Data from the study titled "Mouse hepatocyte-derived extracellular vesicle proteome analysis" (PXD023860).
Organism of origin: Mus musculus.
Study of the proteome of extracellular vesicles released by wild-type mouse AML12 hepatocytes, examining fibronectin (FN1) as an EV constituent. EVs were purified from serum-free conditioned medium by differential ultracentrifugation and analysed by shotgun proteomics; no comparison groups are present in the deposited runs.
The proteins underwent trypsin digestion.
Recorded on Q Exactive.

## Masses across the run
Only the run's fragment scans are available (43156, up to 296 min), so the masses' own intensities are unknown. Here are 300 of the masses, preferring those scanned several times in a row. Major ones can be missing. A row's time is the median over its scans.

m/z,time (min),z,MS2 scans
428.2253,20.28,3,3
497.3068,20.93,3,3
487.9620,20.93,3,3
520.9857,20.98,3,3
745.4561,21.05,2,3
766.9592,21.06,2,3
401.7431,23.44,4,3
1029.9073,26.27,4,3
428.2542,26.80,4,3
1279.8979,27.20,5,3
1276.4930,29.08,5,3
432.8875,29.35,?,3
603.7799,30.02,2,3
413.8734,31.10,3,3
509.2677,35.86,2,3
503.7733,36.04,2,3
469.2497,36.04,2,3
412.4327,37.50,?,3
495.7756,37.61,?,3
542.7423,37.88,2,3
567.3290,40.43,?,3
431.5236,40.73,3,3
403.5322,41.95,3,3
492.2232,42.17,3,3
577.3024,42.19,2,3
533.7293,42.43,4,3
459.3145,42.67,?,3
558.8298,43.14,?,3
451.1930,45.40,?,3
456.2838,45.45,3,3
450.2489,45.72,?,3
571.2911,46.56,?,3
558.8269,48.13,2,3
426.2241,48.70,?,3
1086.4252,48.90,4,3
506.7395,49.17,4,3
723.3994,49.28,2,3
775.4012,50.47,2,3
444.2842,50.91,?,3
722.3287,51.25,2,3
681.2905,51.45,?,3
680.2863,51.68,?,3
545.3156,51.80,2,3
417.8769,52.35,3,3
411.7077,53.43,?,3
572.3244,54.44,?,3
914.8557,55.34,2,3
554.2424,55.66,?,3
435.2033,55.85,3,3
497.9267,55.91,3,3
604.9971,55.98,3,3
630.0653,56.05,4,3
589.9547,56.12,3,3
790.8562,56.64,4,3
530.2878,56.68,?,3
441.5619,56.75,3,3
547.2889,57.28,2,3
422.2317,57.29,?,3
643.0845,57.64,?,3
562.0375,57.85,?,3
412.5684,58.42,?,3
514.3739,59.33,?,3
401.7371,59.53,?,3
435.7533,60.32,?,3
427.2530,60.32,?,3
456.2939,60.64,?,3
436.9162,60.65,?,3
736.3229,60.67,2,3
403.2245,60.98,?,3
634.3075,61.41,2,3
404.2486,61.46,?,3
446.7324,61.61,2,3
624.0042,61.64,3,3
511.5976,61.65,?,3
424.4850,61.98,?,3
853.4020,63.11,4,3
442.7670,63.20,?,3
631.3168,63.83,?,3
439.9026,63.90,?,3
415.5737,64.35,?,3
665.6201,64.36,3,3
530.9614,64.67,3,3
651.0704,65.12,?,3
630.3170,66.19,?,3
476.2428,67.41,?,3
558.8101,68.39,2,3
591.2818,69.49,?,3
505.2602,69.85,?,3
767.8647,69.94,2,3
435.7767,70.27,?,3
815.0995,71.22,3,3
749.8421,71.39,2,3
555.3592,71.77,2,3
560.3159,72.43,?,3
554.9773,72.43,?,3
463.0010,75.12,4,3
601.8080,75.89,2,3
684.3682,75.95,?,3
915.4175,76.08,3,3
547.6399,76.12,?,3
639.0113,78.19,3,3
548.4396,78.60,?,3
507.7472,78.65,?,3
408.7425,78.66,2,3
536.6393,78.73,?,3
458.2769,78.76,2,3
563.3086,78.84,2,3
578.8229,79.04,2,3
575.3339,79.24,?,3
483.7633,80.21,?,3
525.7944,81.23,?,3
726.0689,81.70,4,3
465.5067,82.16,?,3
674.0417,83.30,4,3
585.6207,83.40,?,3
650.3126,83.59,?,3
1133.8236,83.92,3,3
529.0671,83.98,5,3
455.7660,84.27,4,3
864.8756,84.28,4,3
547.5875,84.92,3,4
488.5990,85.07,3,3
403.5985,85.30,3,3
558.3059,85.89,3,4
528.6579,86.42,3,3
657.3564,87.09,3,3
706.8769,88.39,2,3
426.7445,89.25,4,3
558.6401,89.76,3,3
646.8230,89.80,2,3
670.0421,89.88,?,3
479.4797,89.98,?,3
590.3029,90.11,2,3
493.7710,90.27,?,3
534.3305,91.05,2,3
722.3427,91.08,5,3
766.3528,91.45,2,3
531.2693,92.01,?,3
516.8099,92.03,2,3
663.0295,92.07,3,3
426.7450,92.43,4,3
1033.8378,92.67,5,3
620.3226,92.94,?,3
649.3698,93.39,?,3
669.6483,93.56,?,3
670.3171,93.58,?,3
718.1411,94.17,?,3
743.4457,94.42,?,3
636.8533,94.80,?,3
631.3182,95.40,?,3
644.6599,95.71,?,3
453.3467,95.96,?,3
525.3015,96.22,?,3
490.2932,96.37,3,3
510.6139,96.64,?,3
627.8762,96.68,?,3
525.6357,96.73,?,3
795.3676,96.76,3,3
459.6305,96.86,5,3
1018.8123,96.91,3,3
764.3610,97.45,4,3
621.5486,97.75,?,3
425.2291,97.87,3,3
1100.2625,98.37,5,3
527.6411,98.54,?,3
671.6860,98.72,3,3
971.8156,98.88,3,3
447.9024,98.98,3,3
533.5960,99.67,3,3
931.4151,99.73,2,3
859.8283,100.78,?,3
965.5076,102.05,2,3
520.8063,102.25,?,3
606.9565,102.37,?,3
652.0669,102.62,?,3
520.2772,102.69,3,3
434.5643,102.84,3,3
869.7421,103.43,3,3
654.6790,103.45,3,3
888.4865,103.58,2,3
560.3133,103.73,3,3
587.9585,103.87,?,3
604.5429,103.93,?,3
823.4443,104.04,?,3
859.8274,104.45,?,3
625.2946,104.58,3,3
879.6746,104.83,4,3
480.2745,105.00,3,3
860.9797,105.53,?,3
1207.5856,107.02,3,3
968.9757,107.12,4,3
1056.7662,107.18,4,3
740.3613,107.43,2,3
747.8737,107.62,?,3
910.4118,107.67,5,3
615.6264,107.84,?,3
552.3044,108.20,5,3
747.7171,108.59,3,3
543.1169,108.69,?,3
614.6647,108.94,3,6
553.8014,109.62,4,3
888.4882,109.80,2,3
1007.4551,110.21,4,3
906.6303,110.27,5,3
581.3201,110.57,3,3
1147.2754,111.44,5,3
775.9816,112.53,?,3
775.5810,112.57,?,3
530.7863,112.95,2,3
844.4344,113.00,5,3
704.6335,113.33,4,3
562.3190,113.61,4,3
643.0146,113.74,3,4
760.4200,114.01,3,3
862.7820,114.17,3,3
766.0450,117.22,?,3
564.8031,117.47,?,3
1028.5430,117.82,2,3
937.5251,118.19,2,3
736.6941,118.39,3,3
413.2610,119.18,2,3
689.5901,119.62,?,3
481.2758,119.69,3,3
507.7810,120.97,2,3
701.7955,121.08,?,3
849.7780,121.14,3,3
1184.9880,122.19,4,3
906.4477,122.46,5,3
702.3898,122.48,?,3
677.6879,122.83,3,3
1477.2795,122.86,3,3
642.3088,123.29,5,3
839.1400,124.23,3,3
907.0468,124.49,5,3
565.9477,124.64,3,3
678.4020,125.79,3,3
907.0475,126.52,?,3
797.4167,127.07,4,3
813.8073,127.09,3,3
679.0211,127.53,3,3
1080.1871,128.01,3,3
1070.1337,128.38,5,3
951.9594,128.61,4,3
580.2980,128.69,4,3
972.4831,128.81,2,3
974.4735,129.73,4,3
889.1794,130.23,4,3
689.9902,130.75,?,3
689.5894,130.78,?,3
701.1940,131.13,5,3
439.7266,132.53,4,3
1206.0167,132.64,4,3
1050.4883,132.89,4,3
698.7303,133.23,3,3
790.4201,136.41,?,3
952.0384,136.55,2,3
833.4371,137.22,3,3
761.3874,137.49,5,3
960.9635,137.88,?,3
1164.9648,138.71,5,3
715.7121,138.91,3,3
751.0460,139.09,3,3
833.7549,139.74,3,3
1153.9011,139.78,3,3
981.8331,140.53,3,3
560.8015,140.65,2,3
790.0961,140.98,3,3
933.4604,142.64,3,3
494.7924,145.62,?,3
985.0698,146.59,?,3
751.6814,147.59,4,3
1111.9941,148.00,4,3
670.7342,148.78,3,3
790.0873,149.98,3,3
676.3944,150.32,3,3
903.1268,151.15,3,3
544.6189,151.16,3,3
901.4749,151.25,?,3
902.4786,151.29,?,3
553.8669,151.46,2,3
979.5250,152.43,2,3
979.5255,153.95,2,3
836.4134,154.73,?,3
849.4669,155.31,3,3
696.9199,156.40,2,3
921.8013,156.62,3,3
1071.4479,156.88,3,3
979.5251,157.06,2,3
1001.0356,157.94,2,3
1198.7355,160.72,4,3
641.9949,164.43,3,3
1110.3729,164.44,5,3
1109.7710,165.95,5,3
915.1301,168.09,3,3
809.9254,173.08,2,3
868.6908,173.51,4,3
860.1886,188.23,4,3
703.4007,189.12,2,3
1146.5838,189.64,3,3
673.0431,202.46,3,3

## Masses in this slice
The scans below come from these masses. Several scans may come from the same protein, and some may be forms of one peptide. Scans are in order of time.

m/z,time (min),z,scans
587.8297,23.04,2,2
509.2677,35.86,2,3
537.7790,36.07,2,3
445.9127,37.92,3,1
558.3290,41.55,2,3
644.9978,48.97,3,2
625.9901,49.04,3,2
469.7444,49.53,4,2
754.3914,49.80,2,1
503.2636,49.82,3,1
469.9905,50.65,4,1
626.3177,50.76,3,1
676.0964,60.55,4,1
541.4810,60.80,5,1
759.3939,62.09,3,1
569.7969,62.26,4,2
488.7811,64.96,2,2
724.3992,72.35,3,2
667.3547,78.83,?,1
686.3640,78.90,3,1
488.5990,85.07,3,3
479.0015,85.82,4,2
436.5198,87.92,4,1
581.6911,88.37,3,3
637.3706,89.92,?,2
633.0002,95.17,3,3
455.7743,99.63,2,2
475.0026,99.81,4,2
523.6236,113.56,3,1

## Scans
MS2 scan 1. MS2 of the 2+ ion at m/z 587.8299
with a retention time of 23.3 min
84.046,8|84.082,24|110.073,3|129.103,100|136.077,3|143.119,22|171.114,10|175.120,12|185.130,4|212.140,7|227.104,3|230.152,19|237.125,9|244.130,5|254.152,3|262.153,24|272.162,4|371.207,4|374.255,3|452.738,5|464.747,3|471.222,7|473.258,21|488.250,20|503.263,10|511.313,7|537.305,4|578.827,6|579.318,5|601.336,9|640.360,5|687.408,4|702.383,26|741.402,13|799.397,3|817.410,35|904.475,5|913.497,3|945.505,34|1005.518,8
Sequence: TKKDTLPESR
Chance of being right: 99%
Fragment annotation: y1 at 175.120; y2 at 262.153; y4 at 488.250; y5 at 601.336; y6 at 702.383; y7 at 817.410; y8 at 945.505; y8 2+ at 473.258; y9 2+ at 537.305; b2 at 230.152; b6 at 687.408; b8 at 913.497; y4-NH3 at 471.222; y7-H2O at 799.397; y8-NH3 2+ at 464.747; b2-H2O at 212.140; prec-H2O 2+ at 578.827; prec-NH3 2+ at 579.318; internal PE at 227.104; internal KD at 244.130; imm E-H2O at 84.046; imm K-NH3 at 84.082

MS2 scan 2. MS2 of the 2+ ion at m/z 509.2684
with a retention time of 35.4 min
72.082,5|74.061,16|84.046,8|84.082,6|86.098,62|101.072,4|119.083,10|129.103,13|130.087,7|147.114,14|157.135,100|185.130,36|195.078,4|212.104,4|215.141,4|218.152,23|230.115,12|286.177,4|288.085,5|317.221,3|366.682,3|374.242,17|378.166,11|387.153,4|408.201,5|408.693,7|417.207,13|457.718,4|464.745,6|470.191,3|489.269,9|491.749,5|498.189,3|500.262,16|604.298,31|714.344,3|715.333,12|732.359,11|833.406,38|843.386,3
Sequence: ALTQDDGVAK
Chance of being right: 99%
Fragment annotation: y1 at 147.114; y2 at 218.152; y3 at 317.221; y4 at 374.242; y5 at 489.269; y6 at 604.298; y7 at 732.359; y7 2+ at 366.682; y8 at 833.406; y8 2+ at 417.207; b2 at 185.130; b3 at 286.177; y1-H2O at 129.103; y1-NH3 at 130.087; y7-H2O at 714.344; y7-NH3 at 715.333; y8-H2O 2+ at 408.201; y8-NH3 2+ at 408.693; y9-H2O 2+ at 464.745; a2 at 157.135; prec-H2O 2+ at 500.262; internal TQ-H2O at 212.104; internal LT at 215.141; internal TQ at 230.115; internal DDG at 288.085; internal DDGV at 387.153; imm V at 72.082; imm T at 74.061; imm Q-NH3 at 84.046; imm K-NH3 at 84.082; imm L/I at 86.098; imm Q at 101.072

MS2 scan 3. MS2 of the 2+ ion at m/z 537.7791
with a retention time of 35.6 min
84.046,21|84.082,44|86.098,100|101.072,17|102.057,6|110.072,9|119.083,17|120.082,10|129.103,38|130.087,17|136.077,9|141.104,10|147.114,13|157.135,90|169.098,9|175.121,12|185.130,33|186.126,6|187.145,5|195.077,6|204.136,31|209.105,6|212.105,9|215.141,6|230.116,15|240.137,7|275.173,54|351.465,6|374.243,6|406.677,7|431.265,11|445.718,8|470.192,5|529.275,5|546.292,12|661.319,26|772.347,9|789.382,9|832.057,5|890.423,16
Sequence: none found

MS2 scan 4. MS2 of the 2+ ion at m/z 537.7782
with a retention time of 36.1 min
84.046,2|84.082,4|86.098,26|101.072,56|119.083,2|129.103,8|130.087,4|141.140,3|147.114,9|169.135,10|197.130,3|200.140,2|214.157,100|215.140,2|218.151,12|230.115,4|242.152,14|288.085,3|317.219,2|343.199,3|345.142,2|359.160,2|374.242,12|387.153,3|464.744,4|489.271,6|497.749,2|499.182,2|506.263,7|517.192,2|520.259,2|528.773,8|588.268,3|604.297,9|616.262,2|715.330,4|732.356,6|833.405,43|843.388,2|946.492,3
Against scan 2, the neutral mass is about 57.02 Da heavier. The peaks in common include that scan's y1, y2, y3, y4, y5, y6, y7 and y8. Moved by the same mass: scan 2's b2 to 242.152, b3 to 343.199.
Sequence: (+57.02)-ALTQDDGVAK
Chance of being right: 85%
Fragment annotation: y1 at 147.114; y2 at 218.151; y3 at 317.219; y4 at 374.242; y5 at 489.271; y6 at 604.297; y7 at 732.356; y8 at 833.405; y9 at 946.492; b2 at 242.152; b3 at 343.199; y1-H2O at 129.103; y1-NH3 at 130.087; y2-H2O at 200.140; y7-NH3 at 715.330; y9-H2O 2+ at 464.744; a1 at 101.072; a2 at 214.157; prec-H2O 2+ at 528.773; internal LT-H2O at 197.130; internal LT at 215.140; internal TQ at 230.115; internal DDG at 288.085; internal TQD at 345.142; internal DDGV at 387.153; imm Q-NH3 at 84.046; imm K-NH3 at 84.082; imm L/I at 86.098

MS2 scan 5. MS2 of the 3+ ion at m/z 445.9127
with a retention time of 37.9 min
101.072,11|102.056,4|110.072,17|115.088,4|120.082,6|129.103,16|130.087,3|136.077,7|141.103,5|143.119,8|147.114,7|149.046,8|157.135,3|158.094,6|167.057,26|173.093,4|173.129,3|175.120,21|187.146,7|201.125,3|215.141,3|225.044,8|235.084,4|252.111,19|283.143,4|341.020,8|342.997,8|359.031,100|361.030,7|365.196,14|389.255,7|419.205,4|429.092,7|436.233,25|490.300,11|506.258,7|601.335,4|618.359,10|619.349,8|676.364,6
Sequence: NHLAPGQQTTLR
Chance of being right: 99%
Fragment annotation: y1 at 175.120; y3 at 389.255; y4 at 490.300; y5 at 618.359; b2 at 252.111; b3 at 365.196; b4 at 436.233; y1-NH3 at 158.094; y5-NH3 at 601.335; b2-NH3 at 235.084; b4-NH3 at 419.205; internal PGQ at 283.143; imm Q at 101.072; imm H at 110.072

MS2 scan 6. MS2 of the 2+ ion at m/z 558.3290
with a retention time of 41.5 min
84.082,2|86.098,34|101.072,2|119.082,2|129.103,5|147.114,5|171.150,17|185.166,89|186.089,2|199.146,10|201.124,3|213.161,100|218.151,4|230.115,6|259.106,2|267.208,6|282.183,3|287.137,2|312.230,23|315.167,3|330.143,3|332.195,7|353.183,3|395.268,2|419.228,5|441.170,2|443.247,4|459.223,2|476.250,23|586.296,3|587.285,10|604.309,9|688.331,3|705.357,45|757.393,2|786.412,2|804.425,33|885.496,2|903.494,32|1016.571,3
Sequence: VLVVTQGSNAK
Chance of being right: 99%
Fragment annotation: y1 at 147.114; y2 at 218.151; y3 at 332.195; y4 at 419.228; y5 at 476.250; y6 at 604.309; y7 at 705.357; y7 2+ at 353.183; y8 at 804.425; y9 at 903.494; y10 at 1016.571; b2 at 213.161; b3 at 312.230; y1-H2O at 129.103; y2-NH3 at 201.124; y3-NH3 at 315.167; y5-NH3 at 459.223; y5-NH3 2+ at 230.115; y6-H2O at 586.296; y6-NH3 at 587.285; y7-NH3 at 688.331; y8-H2O at 786.412; y9-H2O 2+ at 443.247; a2 at 185.166; internal VV-CO at 171.150; internal QG at 186.089; internal VV at 199.146; internal GSN at 259.106; internal TQG at 287.137; internal GSNA at 330.143; imm K-NH3 at 84.082; imm L/I at 86.098; imm Q at 101.072

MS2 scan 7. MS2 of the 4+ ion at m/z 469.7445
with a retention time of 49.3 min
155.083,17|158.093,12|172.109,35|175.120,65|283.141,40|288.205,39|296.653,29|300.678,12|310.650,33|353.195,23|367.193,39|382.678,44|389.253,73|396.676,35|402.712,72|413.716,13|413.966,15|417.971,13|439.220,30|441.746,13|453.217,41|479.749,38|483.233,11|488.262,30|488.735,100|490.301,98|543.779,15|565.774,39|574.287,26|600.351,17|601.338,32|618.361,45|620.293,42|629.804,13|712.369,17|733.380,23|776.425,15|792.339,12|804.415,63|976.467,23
Relative to scan 5, this peptide measures about 540.23 Da heavier. Shared peaks include scan 5's y1, y3, y4 and y5. Shifted by that mass: scan 5's b2 to 792.339 (b7 here), b4 to 976.467 (b9 here).
Sequence: GDPRDNHLAPGQQTTLR
Chance of being right: 99%
Fragment annotation: y1 at 175.120; y2 at 288.205; y3 at 389.253; y4 at 490.301; y5 at 618.361; b7 at 792.339; b7 2+ at 396.676; b8 2+ at 453.217; b9 at 976.467; b9 2+ at 488.735; b11 2+ at 565.774; b12 2+ at 629.804; y1-NH3 at 158.093; y5-H2O at 600.351; y5-NH3 at 601.338; y5-H2O 2+ at 300.678; y8-H2O 2+ at 441.746; internal PG at 155.083; internal PGQ at 283.141; internal PRDN at 483.233; internal PRDNH at 620.293; internal PRDNHL at 733.380

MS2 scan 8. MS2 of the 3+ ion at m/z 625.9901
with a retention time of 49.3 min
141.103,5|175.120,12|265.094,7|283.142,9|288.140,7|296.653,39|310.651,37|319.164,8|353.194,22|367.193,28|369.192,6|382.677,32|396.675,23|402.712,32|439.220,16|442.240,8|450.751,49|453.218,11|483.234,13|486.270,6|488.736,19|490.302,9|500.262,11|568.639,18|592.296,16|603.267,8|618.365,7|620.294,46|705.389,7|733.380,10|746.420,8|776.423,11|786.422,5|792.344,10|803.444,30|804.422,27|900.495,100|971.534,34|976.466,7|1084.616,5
The same neutral mass as scan 7, in a different charge state and at about the same time. Recurring here: that scan's b7, b7 2+, b8 2+, b9, b9 2+, y1, y4 and y5.
Sequence: GDPRDNHLAPGQQTTLR
Chance of being right: 99%
Fragment annotation: y1 at 175.120; y4 at 490.302; y5 at 618.365; y6 at 746.420; y7 at 803.444; y8 at 900.495; y8 2+ at 450.751; y9 at 971.534; y9 2+ at 486.270; y10 at 1084.616; y15 3+ at 568.639; b7 at 792.344; b7 2+ at 396.675; b8 2+ at 453.218; b9 at 976.466; b9 2+ at 488.736; y7-NH3 at 786.422; y8-NH3 2+ at 442.240; internal PGQ at 283.142; internal DPR at 369.192; internal PRDN at 483.234; internal PRDNH at 620.294; internal PRDNHL at 733.380

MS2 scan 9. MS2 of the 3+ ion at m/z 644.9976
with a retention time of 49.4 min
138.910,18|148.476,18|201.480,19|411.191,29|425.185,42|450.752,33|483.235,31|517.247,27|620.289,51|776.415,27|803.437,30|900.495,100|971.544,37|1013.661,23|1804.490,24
Sequence: (+57.02)-GDPRDNHLAPGQQTTLR
Chance of being right: 20%
Other candidates: GDPRDNH(+57.02)LAPGQQTTLR (confidence 10%)
The doubt is over which residue is modified.
Fragment annotation for the first candidate: y7 at 803.437; y8 at 900.495; y8 2+ at 450.752; y9 at 971.544; b4 at 483.235; b7 2+ at 425.185; b9 2+ at 517.247; internal PRDNH at 620.289

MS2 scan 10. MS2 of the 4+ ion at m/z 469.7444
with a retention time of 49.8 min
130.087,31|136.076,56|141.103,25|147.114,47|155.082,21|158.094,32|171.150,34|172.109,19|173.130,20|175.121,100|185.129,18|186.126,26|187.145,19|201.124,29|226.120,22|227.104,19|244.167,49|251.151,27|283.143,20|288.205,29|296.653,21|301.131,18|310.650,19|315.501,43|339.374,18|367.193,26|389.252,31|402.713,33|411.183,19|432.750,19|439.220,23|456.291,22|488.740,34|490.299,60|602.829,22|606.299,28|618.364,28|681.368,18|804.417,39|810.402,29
Same neutral mass as scan 8, at another charge and at about the same time. Recurring here: scan 8's b9 2+, y1, y4 and y5.
Sequence: GDPRDNHLAPGQQTTLR
Chance of being right: 90%
Fragment annotation: y1 at 175.121; y2 at 288.205; y3 at 389.252; y4 at 490.299; y5 at 618.364; b9 2+ at 488.740; y1-NH3 at 158.094; y3-H2O 2+ at 186.126; y11-NH3 2+ at 602.829; internal APG at 226.120; internal PGQ at 283.143

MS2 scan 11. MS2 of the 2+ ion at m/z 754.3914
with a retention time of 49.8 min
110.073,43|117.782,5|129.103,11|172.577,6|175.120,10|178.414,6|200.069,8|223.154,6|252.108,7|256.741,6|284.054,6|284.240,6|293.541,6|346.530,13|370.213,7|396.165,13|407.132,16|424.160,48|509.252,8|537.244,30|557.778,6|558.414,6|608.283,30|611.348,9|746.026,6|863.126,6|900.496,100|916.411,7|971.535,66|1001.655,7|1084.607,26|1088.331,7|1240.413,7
Sequence: (+57.02)-DNHLAPGQQTTLR
Chance of being right: 20%
Other candidates: D(+57.02)NHLAPGQQTTLR (confidence 10%); DNH(+57.02)LAPGQQTTLR (confidence 10%)
The doubt is over which residue is modified.
Fragment annotation for the first candidate: y1 at 175.120; y8 at 900.496; y9 at 971.535; y11 2+ at 611.348; b3 at 424.160; b4 at 537.244; b5 at 608.283; b3-NH3 at 407.132; a3 at 396.165; a4 at 509.252; imm H at 110.073

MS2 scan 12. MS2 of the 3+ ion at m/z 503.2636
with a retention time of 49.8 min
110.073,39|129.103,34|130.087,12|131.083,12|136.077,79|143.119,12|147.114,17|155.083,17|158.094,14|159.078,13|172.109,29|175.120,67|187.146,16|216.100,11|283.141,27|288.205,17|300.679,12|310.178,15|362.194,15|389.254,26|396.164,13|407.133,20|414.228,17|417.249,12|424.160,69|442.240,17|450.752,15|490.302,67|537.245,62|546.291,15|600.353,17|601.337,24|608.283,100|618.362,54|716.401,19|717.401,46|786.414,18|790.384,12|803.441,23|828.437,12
Against scan 5, this peptide measures about 172.05 Da heavier. Shared peaks include scan 5's y1, y3, y4 and y5. Shifted by that mass: scan 5's b2 to 424.160 (b3 here), b3 to 537.245 (b4 here), b4 to 608.283 (b5 here).
Sequence: (+57.02)-DNHLAPGQQTTLR
Chance of being right: 55%
Other candidates: DNH(+57.02)LAPGQQTTLR (confidence 15%)
The doubt is over which residue is modified.
Fragment annotation for the first candidate: y1 at 175.120; y2 at 288.205; y3 at 389.254; y4 at 490.302; y5 at 618.362; y7 at 803.441; y8 2+ at 450.752; b3 at 424.160; b4 at 537.245; b5 at 608.283; y1-NH3 at 158.094; y5-H2O at 600.353; y5-NH3 at 601.337; y5-H2O 2+ at 300.679; y7-NH3 at 786.414; y8-NH3 2+ at 442.240; b3-NH3 at 407.133; a3 at 396.164; internal PG at 155.083; internal PGQ at 283.141; imm H at 110.073

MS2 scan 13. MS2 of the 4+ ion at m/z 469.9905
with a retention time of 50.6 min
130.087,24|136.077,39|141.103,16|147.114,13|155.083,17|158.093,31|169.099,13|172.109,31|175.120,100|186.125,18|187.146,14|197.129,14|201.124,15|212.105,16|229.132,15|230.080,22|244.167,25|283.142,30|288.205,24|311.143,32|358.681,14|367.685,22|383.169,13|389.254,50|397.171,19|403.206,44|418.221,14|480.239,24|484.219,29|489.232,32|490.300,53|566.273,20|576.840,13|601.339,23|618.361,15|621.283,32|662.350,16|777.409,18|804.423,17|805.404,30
Against scan 7, the neutral mass is about 0.98 Da heavier. Shared peaks include that scan's y1, y2, y3, y4 and y5. Moved by the same mass, divided by the ion's charge: scan 7's b7 2+ to 397.171, b9 2+ to 489.232, b11 2+ to 566.273.
Sequence: GDPRDN(+0.98)HLAPGQQTTLR
Chance of being right: 90%
Fragment annotation: y1 at 175.120; y2 at 288.205; y3 at 389.254; y4 at 490.300; y5 at 618.361; y14 2+ at 804.423; b7 2+ at 397.171; b9 2+ at 489.232; b11 2+ at 566.273; y1-NH3 at 158.093; y3-H2O 2+ at 186.125; y5-NH3 at 601.339; b12-H2O 2+ at 621.283; internal AP-CO at 141.103; internal PG at 155.083; internal AP at 169.099; internal PGQ at 283.142; internal DPRD at 484.219

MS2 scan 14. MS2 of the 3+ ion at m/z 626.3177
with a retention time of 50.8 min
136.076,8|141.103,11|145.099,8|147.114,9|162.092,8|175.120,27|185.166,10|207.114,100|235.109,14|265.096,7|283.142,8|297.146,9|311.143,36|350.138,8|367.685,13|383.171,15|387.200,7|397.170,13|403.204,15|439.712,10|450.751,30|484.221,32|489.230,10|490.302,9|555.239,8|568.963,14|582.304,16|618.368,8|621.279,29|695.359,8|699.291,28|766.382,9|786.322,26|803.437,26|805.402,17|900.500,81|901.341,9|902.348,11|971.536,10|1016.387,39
The same neutral mass as scan 13, in a different charge state and at about the same time. Recurring here: that scan's b7 2+, b9 2+, y1, y4 and y5.
Sequence: GDPRDN(+0.98)HLAPGQQTTLR
Chance of being right: 80%
Fragment annotation: y1 at 175.120; y4 at 490.302; y5 at 618.368; y7 at 803.437; y8 at 900.500; y8 2+ at 450.751; y9 at 971.536; b7 2+ at 397.170; b9 2+ at 489.230; internal PGQ at 283.142; internal DPRD at 484.221; internal PRDN(+0.98)H at 621.279

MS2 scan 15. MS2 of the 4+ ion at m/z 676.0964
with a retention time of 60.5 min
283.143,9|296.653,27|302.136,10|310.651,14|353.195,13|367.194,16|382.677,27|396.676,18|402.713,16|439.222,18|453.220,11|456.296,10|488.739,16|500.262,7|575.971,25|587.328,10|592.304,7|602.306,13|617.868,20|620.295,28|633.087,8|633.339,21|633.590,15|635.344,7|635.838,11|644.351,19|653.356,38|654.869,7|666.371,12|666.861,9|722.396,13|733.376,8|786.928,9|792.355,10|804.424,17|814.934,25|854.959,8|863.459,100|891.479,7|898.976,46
Against scan 7, this peptide measures about 825.41 Da heavier. Recurring here: scan 7's b7, b7 2+, b8 2+ and b9 2+.
Sequence: GDPRDNHLAPGQQTTLRIEGNQGAR
Chance of being right: 90%
Fragment annotation: y6 at 602.306; y13 2+ at 722.396; y15 2+ at 814.934; y16 2+ at 863.459; y16 3+ at 575.971; y17 2+ at 898.976; y23 4+ at 633.087; b7 at 792.355; b7 2+ at 396.676; b8 2+ at 453.220; b9 2+ at 488.739; y16-NH3 2+ at 854.959; internal PGQ at 283.143; internal PRDNH at 620.295; internal PRDNHL at 733.376; y23 4+ iso1 at 633.339; y23 4+ iso2 at 633.590

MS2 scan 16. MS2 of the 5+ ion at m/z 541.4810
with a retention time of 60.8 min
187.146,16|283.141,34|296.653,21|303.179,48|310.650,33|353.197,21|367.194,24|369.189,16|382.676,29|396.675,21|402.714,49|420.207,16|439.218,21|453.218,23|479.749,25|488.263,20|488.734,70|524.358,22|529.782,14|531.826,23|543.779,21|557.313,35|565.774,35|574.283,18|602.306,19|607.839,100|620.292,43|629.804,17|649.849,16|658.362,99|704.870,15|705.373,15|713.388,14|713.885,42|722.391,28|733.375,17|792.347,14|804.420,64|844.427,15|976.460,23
Sequence: GDPRDNHLAPGQQTTLRIEGNQGAR picked at isotope +2
Chance of being right: 90%
Fragment annotation: y3 at 303.179; y6 at 602.306; y8 at 844.427; y10 2+ at 557.313; y11 2+ at 607.839; y12 2+ at 658.362; y13 2+ at 722.391; b7 at 792.347; b7 2+ at 396.675; b8 2+ at 453.218; b9 at 976.460; b9 2+ at 488.734; b11 2+ at 565.774; b12 2+ at 629.804; b12 3+ at 420.207; y12-NH3 2+ at 649.849; y13-H2O 2+ at 713.388; internal PGQ at 283.141; internal DPR at 369.189; internal PRDNH at 620.292; internal PRDNHL at 733.375; y13-H2O 2+ iso1 at 713.885

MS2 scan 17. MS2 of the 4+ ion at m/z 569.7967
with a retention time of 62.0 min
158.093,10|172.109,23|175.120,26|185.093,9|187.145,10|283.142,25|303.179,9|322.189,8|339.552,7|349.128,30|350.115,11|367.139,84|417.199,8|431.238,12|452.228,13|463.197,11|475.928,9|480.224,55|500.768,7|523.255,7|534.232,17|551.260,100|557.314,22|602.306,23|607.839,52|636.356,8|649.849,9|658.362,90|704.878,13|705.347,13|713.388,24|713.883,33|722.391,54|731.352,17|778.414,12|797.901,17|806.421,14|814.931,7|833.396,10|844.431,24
Compared with scan 15, the neutral mass is about 425.20 Da lighter. The peaks in common include that scan's y6, y13 2+ and y15 2+.
Sequence: DNHLAPGQQTTLRIEGNQGAR
Chance of being right: 99%
Fragment annotation: y1 at 175.120; y3 at 303.179; y4 at 431.238; y6 at 602.306; y7 at 731.352; y8 at 844.431; y9 2+ at 500.768; y10 2+ at 557.314; y11 2+ at 607.839; y12 2+ at 658.362; y13 2+ at 722.391; y15 2+ at 814.931; b3 at 367.139; b4 at 480.224; b5 at 551.260; b8 at 833.396; b8 2+ at 417.199; y1-NH3 at 158.093; y12-NH3 2+ at 649.849; y13-H2O 2+ at 713.388; y13-NH3 2+ at 713.883; y15-NH3 2+ at 806.421; b3-H2O at 349.128; b3-NH3 at 350.115; b4-NH3 at 463.197; b5-NH3 at 534.232; a4 at 452.228; internal PGQ at 283.142; internal HLA at 322.189

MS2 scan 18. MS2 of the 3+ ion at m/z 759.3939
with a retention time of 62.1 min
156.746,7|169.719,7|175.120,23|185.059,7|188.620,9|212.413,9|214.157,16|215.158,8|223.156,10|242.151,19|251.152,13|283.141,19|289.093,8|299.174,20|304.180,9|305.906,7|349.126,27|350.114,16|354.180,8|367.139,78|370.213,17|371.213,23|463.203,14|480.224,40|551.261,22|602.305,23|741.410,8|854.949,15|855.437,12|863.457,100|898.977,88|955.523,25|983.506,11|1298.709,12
The same neutral mass as scan 17, at another charge and at about the same time. Recurring here: that scan's b3, b4, b5, y1 and y6.
Sequence: DNHLAPGQQTTLRIEGNQGAR
Chance of being right: 90%
Fragment annotation: y1 at 175.120; y6 at 602.305; y16 2+ at 863.457; y17 2+ at 898.977; y18 2+ at 955.523; b3 at 367.139; b4 at 480.224; b5 at 551.261; y9-NH3 at 983.506; y16-NH3 2+ at 854.949; b3-H2O at 349.126; b3-NH3 at 350.114; internal HL-CO at 223.156; internal HL at 251.152; internal PGQ at 283.141; internal APGQ at 354.180

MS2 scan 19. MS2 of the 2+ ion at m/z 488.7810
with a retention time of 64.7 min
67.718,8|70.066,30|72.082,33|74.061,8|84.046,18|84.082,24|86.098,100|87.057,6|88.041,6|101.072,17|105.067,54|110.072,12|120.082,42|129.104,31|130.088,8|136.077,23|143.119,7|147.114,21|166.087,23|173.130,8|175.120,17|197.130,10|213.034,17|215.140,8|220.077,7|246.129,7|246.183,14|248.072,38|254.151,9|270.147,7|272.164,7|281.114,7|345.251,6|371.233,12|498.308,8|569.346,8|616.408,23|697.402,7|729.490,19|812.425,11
Sequence: SC(+57.02)IGTLVVK
Chance of being right: 99%
Fragment annotation: y1 at 147.114; y2 at 246.183; y3 at 345.251; y6 at 616.408; y7 at 729.490; b2 at 248.072; y1-H2O at 129.104; y1-NH3 at 130.088; a2 at 220.077; internal IGT-H2O at 254.151; internal IGT at 272.164; internal GTLV at 371.233; imm V at 72.082; imm T at 74.061; imm K-NH3 at 84.082; imm L/I at 86.098

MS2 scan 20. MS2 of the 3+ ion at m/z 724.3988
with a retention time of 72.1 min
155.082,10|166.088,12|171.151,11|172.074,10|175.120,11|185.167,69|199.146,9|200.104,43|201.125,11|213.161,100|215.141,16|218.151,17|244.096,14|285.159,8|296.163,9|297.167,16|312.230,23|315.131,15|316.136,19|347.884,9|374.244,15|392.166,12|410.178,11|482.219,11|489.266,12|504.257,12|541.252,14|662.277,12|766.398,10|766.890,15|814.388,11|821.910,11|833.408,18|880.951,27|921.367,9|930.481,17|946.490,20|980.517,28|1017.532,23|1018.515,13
Relative to scan 6, the neutral mass is about 1055.53 Da heavier. Recurring here: scan 6's b2, b3 and y2. Moved by the same mass, divided by the ion's charge: that scan's y7 2+ to 880.951 (y17 2+ here).
Sequence: VLVVTQGSNAK(+57.02)ALTQDDGVAK
Chance of being right: 70%
Fragment annotation: y2 at 218.151; y4 at 374.244; y5 at 489.266; y8 at 833.408; y9 at 946.490; y10 at 1017.532; y15 2+ at 766.398; y17 2+ at 880.951; y18 2+ at 930.481; b2 at 213.161; b3 at 312.230; y2-NH3 at 201.125; y16-NH3 2+ at 821.910; a2 at 185.167; internal VV-CO at 171.151; internal VV at 199.146; internal LT at 215.141; internal QD at 244.096

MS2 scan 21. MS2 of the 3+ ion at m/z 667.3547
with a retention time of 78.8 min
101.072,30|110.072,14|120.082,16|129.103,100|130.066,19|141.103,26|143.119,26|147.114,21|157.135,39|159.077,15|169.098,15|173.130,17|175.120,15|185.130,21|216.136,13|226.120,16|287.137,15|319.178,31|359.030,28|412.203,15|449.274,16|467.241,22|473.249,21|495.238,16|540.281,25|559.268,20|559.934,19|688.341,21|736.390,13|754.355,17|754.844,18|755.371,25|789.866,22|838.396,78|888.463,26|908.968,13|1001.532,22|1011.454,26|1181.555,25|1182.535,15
Sequence: ALTQDDGVAKLSINTPNSR
Chance of being right: 90%
Fragment annotation: y1 at 175.120; y4 at 473.249; y6 at 688.341; y8 at 888.463; y9 at 1001.532; y14 2+ at 736.390; b2 at 185.130; a2 at 157.135; imm Q at 101.072

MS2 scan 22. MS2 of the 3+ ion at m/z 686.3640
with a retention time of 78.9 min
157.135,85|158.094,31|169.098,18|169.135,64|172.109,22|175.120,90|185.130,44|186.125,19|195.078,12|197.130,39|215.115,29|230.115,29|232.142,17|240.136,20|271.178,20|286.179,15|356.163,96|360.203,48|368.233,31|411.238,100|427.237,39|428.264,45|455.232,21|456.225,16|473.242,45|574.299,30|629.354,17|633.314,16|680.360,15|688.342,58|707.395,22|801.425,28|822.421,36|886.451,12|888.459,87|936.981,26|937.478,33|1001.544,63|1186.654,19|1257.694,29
Against scan 21, this peptide measures about 57.03 Da heavier. Recurring here: scan 21's b2, y1, y6, y8 and y9.
Sequence: ALTQDDGVAK(+57.02)LSINTPNSR
Chance of being right: 90%
Fragment annotation: y1 at 175.120; y5 at 574.299; y6 at 688.342; y7 at 801.425; y8 at 888.459; y9 at 1001.544; y10 at 1186.654; y11 at 1257.694; y11 2+ at 629.354; y13 2+ at 707.395; y15 2+ at 822.421; y16 2+ at 886.451; y17 2+ at 936.981; b2 at 185.130; b3 at 286.179; y1-NH3 at 158.094; y4-NH3 at 456.225; a2 at 157.135; prec-H2O 3+ at 680.360; internal TQ at 230.115; y17 2+ iso1 at 937.478

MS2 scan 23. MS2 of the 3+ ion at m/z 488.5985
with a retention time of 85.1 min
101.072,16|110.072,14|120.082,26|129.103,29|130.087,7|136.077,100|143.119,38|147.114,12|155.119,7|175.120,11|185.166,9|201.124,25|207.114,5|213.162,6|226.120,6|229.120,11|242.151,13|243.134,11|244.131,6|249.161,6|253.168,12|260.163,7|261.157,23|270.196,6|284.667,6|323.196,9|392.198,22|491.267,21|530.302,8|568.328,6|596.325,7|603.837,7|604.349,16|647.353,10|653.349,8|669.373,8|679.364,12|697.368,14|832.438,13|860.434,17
Sequence: IRYYTYLVMNK
Chance of being right: 99%
Fragment annotation: y1 at 147.114; y2 at 261.157; y3 at 392.198; y4 at 491.267; y5 at 604.349; b2 at 270.196; b4 at 596.325; b5 at 697.368; b6 at 860.434; y1-H2O at 129.103; y1-NH3 at 130.087; y2-NH3 at 244.131; b2-NH3 at 253.168; b5-H2O at 679.364; a4 at 568.328; a5 at 669.373; a6 at 832.438; internal LV-CO at 185.166; internal LV at 213.162; imm Y at 136.077

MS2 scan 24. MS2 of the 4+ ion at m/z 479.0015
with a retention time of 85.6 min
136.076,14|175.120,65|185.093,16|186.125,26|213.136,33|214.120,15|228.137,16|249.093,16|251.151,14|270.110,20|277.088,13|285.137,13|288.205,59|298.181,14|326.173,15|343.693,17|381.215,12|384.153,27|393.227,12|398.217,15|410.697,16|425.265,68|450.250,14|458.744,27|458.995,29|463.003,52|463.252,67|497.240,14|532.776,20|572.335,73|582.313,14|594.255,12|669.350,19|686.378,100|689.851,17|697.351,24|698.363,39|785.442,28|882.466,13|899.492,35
Sequence: M(+15.99)ELKPGDNLNVNFHLR
Chance of being right: 99%
Fragment annotation: y1 at 175.120; y2 at 288.205; y3 at 425.265; y3 2+ at 213.136; y4 at 572.335; y5 at 686.378; y5 2+ at 343.693; y6 at 785.442; y6 2+ at 393.227; y7 at 899.492; y7 2+ at 450.250; y12 2+ at 698.363; b2 at 277.088; y5-NH3 at 669.350; y7-NH3 at 882.466; y12-NH3 2+ at 689.851; b3-CH4SO at 326.173; a2 at 249.093; prec-CH4SO 4+ at 463.003; internal NV-CO at 186.125; internal NV at 214.120; internal NL at 228.137; internal HL at 251.151; internal PGD at 270.110; internal FH at 285.137; internal PGDN at 384.153; internal PGDNL at 497.240; prec-CH4SO 4+ iso1 at 463.252

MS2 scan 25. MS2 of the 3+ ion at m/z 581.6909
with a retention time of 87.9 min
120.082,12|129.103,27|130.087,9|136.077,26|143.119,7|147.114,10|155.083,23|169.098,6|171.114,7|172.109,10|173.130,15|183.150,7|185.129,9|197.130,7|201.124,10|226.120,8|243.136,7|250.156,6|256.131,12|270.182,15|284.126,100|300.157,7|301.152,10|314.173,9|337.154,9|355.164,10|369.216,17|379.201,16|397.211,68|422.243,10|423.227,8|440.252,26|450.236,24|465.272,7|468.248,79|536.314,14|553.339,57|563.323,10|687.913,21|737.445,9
Sequence: VGLVAVDKGVFVLNK(+57.02)K
Chance of being right: 20%
Other candidates: VGLVAVDK(+57.02)GVFVLNKK (confidence 15%)
The doubt is over which residue is modified.
Fragment annotation for the first candidate: y1 at 147.114; y12 2+ at 687.913; y13 2+ at 737.445; b3 at 270.182; y1-NH3 at 130.087; a2 at 129.103; imm F at 120.082

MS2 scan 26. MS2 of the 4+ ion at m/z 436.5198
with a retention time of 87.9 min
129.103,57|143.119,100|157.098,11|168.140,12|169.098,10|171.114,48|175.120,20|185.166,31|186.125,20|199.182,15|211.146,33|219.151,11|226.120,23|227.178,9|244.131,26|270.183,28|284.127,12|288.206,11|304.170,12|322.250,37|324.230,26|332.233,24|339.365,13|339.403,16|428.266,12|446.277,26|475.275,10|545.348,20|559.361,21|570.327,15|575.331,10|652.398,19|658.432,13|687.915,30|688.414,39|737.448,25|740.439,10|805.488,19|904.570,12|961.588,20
Sequence: VGLVAVDKGVFVLNK(+57.02)K
Chance of being right: 75%
Fragment annotation: y2 at 332.233; y3 at 446.277; y4 at 559.361; y5 at 658.432; y7 at 904.570; y8 at 961.588; y9 2+ at 545.348; y11 2+ at 652.398; y12 2+ at 687.915; y13 2+ at 737.448; b2 at 157.098; b3 at 270.183; y3-H2O at 428.266; a2 at 129.103; internal GVF at 304.170; y12 2+ iso1 at 688.414

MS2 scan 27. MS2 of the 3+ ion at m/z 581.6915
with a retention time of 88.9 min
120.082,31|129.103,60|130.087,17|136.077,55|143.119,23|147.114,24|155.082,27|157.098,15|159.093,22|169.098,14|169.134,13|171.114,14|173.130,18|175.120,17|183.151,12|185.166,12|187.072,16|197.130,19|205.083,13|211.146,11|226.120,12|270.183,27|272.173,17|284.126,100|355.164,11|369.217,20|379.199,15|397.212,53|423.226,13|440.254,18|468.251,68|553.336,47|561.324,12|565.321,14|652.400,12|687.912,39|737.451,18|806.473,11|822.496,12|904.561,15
Sequence: VGLVAVDK(+57.02)GVFVLNKK
Chance of being right: 25%
Other candidates: VGLVAVD(+57.02)KGVFVLNKK (confidence 5%); VGLVAVDKGVFVLNK(+57.02)K (confidence 5%)
The doubt is over which residue is modified.
Fragment annotation for the first candidate: y1 at 147.114; y8 at 904.561; y11 2+ at 652.400; y12 2+ at 687.912; y13 2+ at 737.451; y15 2+ at 822.496; b2 at 157.098; b3 at 270.183; y1-NH3 at 130.087; b9-NH3 2+ at 440.254; a2 at 129.103; imm F at 120.082

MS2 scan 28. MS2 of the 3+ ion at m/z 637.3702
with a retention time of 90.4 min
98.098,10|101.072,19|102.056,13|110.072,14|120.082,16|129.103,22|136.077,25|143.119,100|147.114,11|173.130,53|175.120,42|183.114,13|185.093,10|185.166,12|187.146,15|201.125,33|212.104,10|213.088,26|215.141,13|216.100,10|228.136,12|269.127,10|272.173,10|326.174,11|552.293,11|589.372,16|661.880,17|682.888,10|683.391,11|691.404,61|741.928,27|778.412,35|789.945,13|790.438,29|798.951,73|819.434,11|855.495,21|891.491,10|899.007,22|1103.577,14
Sequence: LSINTPNSRQPLTITVR
Chance of being right: 90%
Fragment annotation: y1 at 175.120; y5 at 589.372; y12 2+ at 691.404; y13 2+ at 741.928; y14 2+ at 798.951; y15 2+ at 855.495; y16 2+ at 899.007; b2 at 201.125; y12-NH3 2+ at 682.888; y14-H2O 2+ at 789.945; y14-NH3 2+ at 790.438; b2-H2O at 183.114; a2 at 173.130; internal LT-CO at 187.146; internal PN at 212.104; internal LT at 215.141; internal NT at 216.100; internal IN at 228.136; imm Q at 101.072; y12-NH3 2+ iso1 at 683.391

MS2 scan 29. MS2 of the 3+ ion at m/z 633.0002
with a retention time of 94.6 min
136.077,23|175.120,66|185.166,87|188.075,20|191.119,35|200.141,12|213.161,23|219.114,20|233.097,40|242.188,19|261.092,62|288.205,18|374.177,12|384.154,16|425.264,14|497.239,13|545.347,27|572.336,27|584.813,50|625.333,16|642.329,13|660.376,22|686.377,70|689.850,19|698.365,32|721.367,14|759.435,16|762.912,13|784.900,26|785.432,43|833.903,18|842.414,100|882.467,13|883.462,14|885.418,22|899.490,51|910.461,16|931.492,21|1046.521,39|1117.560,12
Compared with scan 24, this peptide measures about 16.00 Da lighter. Recurring here: that scan's y1, y2, y3, y4, y5, y7 and y12 2+. Moved by the same mass: scan 24's b2 to 261.092.
Sequence: MELKPGDNLNVNFHLR
Chance of being right: 99%
Fragment annotation: y1 at 175.120; y2 at 288.205; y3 at 425.264; y4 at 572.336; y5 at 686.377; y7 at 899.490; y12 2+ at 698.365; b2 at 261.092; b3 at 374.177; b8 at 885.418; y7-NH3 at 882.467; y12-NH3 2+ at 689.850; a2 at 233.097; internal LK at 242.188; internal PGDN at 384.154; internal PGDNL at 497.239
Probable second peptide in the scan: FADGDVDAVLSR, 2+, precursor 632.82. Ions: b2 at 219.114; y5 at 545.347; y6 at 660.376; y9 at 931.492; y10 at 1046.521; y11 at 1117.560

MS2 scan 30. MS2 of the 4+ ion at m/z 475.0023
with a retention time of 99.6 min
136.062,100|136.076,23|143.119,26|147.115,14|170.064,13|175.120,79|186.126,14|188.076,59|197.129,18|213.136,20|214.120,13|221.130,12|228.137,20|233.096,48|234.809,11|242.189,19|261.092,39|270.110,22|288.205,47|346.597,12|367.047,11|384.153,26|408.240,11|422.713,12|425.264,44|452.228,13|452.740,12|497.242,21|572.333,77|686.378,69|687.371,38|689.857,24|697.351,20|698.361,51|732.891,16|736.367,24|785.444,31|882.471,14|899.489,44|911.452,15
The same neutral mass as scan 29, in a different charge state, but 5 min later. Recurring here: scan 29's b2, y1, y2, y3, y4, y5, y7 and y12 2+.
Sequence: MELKPGDNLNVNFHLR
Chance of being right: 99%
Fragment annotation: y1 at 175.120; y2 at 288.205; y3 at 425.264; y3 2+ at 213.136; y4 at 572.333; y5 at 686.378; y6 at 785.444; y7 at 899.489; y12 2+ at 698.361; b2 at 261.092; y3-NH3 at 408.240; y7-NH3 at 882.471; y12-NH3 2+ at 689.857; a2 at 233.096; internal NV-CO at 186.126; internal NV at 214.120; internal NL at 228.137; internal LK at 242.189; internal PGD at 270.110; internal PGDN at 384.153

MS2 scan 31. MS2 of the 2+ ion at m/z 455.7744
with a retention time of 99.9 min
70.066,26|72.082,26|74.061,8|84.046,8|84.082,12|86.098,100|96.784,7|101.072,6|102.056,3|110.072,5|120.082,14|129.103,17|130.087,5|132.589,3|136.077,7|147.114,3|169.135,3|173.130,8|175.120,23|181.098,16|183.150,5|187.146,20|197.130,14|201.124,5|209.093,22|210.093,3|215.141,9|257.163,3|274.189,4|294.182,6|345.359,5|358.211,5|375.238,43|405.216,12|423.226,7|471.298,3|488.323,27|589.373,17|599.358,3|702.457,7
Sequence: (-17.03)-QPLTITVR
Chance of being right: 99%
Fragment annotation: y1 at 175.120; y2 at 274.189; y3 at 375.238; y4 at 488.323; y5 at 589.373; y6 at 702.457; b2 at 209.093; b4 at 423.226; y2-NH3 at 257.163; y3-NH3 at 358.211; y4-NH3 at 471.298; b4-H2O at 405.216; a1 at 84.046; a2 at 181.098; a3 at 294.182; internal TV-CO at 173.130; internal LT-CO at 187.146; internal LT-H2O at 197.130; internal TV at 201.124; internal LT at 215.141; imm P at 70.066; imm V at 72.082; imm T at 74.061; imm L/I at 86.098; imm Q at 101.072

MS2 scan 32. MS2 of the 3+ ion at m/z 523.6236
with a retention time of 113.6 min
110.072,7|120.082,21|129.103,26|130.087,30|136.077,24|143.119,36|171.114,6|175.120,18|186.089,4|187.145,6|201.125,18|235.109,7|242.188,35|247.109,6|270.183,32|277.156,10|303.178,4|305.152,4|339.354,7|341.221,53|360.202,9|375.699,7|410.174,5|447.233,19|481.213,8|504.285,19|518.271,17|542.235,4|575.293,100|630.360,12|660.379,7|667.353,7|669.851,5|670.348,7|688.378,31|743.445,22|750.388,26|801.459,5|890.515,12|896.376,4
Sequence: (+57.02)-LVAYYTLIGASGQR
Chance of being right: 90%
Fragment annotation: y1 at 175.120; y2 at 303.178; y3 at 360.202; y4 at 447.233; y5 at 518.271; y6 at 575.293; y7 at 688.378; y8 at 801.459; b1 at 171.114; b2 at 270.183; b3 at 341.221; b4 at 504.285; b5 at 667.353; b6-H2O at 750.388; a1 at 143.119; a2 at 242.188; internal GQ at 186.089; internal AY at 235.109; imm Y at 136.077

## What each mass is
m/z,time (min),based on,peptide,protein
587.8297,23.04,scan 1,TKKDTLPESR,C3
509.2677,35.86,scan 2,ALTQDDGVAK,C3
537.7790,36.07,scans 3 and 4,(+57.02)-ALTQDDGVAK,C3
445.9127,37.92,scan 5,NHLAPGQQTTLR,C3
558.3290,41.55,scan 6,VLVVTQGSNAK,C3
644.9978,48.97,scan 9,(+57.02)-GDPRDNHLAPGQQTTLR (only a guess),"C3, if the peptide is right"
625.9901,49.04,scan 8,GDPRDNHLAPGQQTTLR,C3
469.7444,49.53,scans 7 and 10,GDPRDNHLAPGQQTTLR,C3
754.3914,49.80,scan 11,(+57.02)-DNHLAPGQQTTLR (only a guess),"C3, if the peptide is right"
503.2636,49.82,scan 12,(+57.02)-DNHLAPGQQTTLR (uncertain),"C3, if the peptide is right"
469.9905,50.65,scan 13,GDPRDN(+0.98)HLAPGQQTTLR,C3
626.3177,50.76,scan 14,GDPRDN(+0.98)HLAPGQQTTLR (uncertain),"C3, if the peptide is right"
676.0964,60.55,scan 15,GDPRDNHLAPGQQTTLRIEGNQGAR,C3
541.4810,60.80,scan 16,GDPRDNHLAPGQQTTLRIEGNQGAR picked at isotope +2,C3
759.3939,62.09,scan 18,DNHLAPGQQTTLRIEGNQGAR,C3
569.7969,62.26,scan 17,DNHLAPGQQTTLRIEGNQGAR,C3
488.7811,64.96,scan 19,SC(+57.02)IGTLVVK,C3
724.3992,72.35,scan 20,VLVVTQGSNAK(+57.02)ALTQDDGVAK (uncertain),"C3, if the peptide is right"
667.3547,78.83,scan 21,ALTQDDGVAKLSINTPNSR,C3
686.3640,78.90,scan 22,ALTQDDGVAK(+57.02)LSINTPNSR,C3
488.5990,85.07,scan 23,IRYYTYLVMNK,C3
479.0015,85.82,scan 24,M(+15.99)ELKPGDNLNVNFHLR,C3
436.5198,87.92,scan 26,VGLVAVDKGVFVLNK(+57.02)K (uncertain),"C3, if the peptide is right"
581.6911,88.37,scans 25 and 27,VGLVAVDK(+57.02)GVFVLNKK (only a guess),"C3, if the peptide is right"
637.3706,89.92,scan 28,LSINTPNSRQPLTITVR,C3
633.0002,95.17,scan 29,MELKPGDNLNVNFHLR,C3
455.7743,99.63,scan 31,(-17.03)-QPLTITVR,C3
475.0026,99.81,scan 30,MELKPGDNLNVNFHLR,C3
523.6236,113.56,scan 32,(+57.02)-LVAYYTLIGASGQR,C3

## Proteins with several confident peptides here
- Scans 1, 2, 4, 5, 6, 7, 8, 10, 13, 15, 16, 17, 18, 19, 21, 22, 23, 24, 28, 29, 30, 31 and 32: 14 peptides of Complement C3 (C3, P01027). These scans cover residues 388-435, 463-478, 487-497, 531-544 and 558-591 of its 1663 residues. Scans 9, 11, 12, 14, 20, 25, 26 and 27 may belong here too.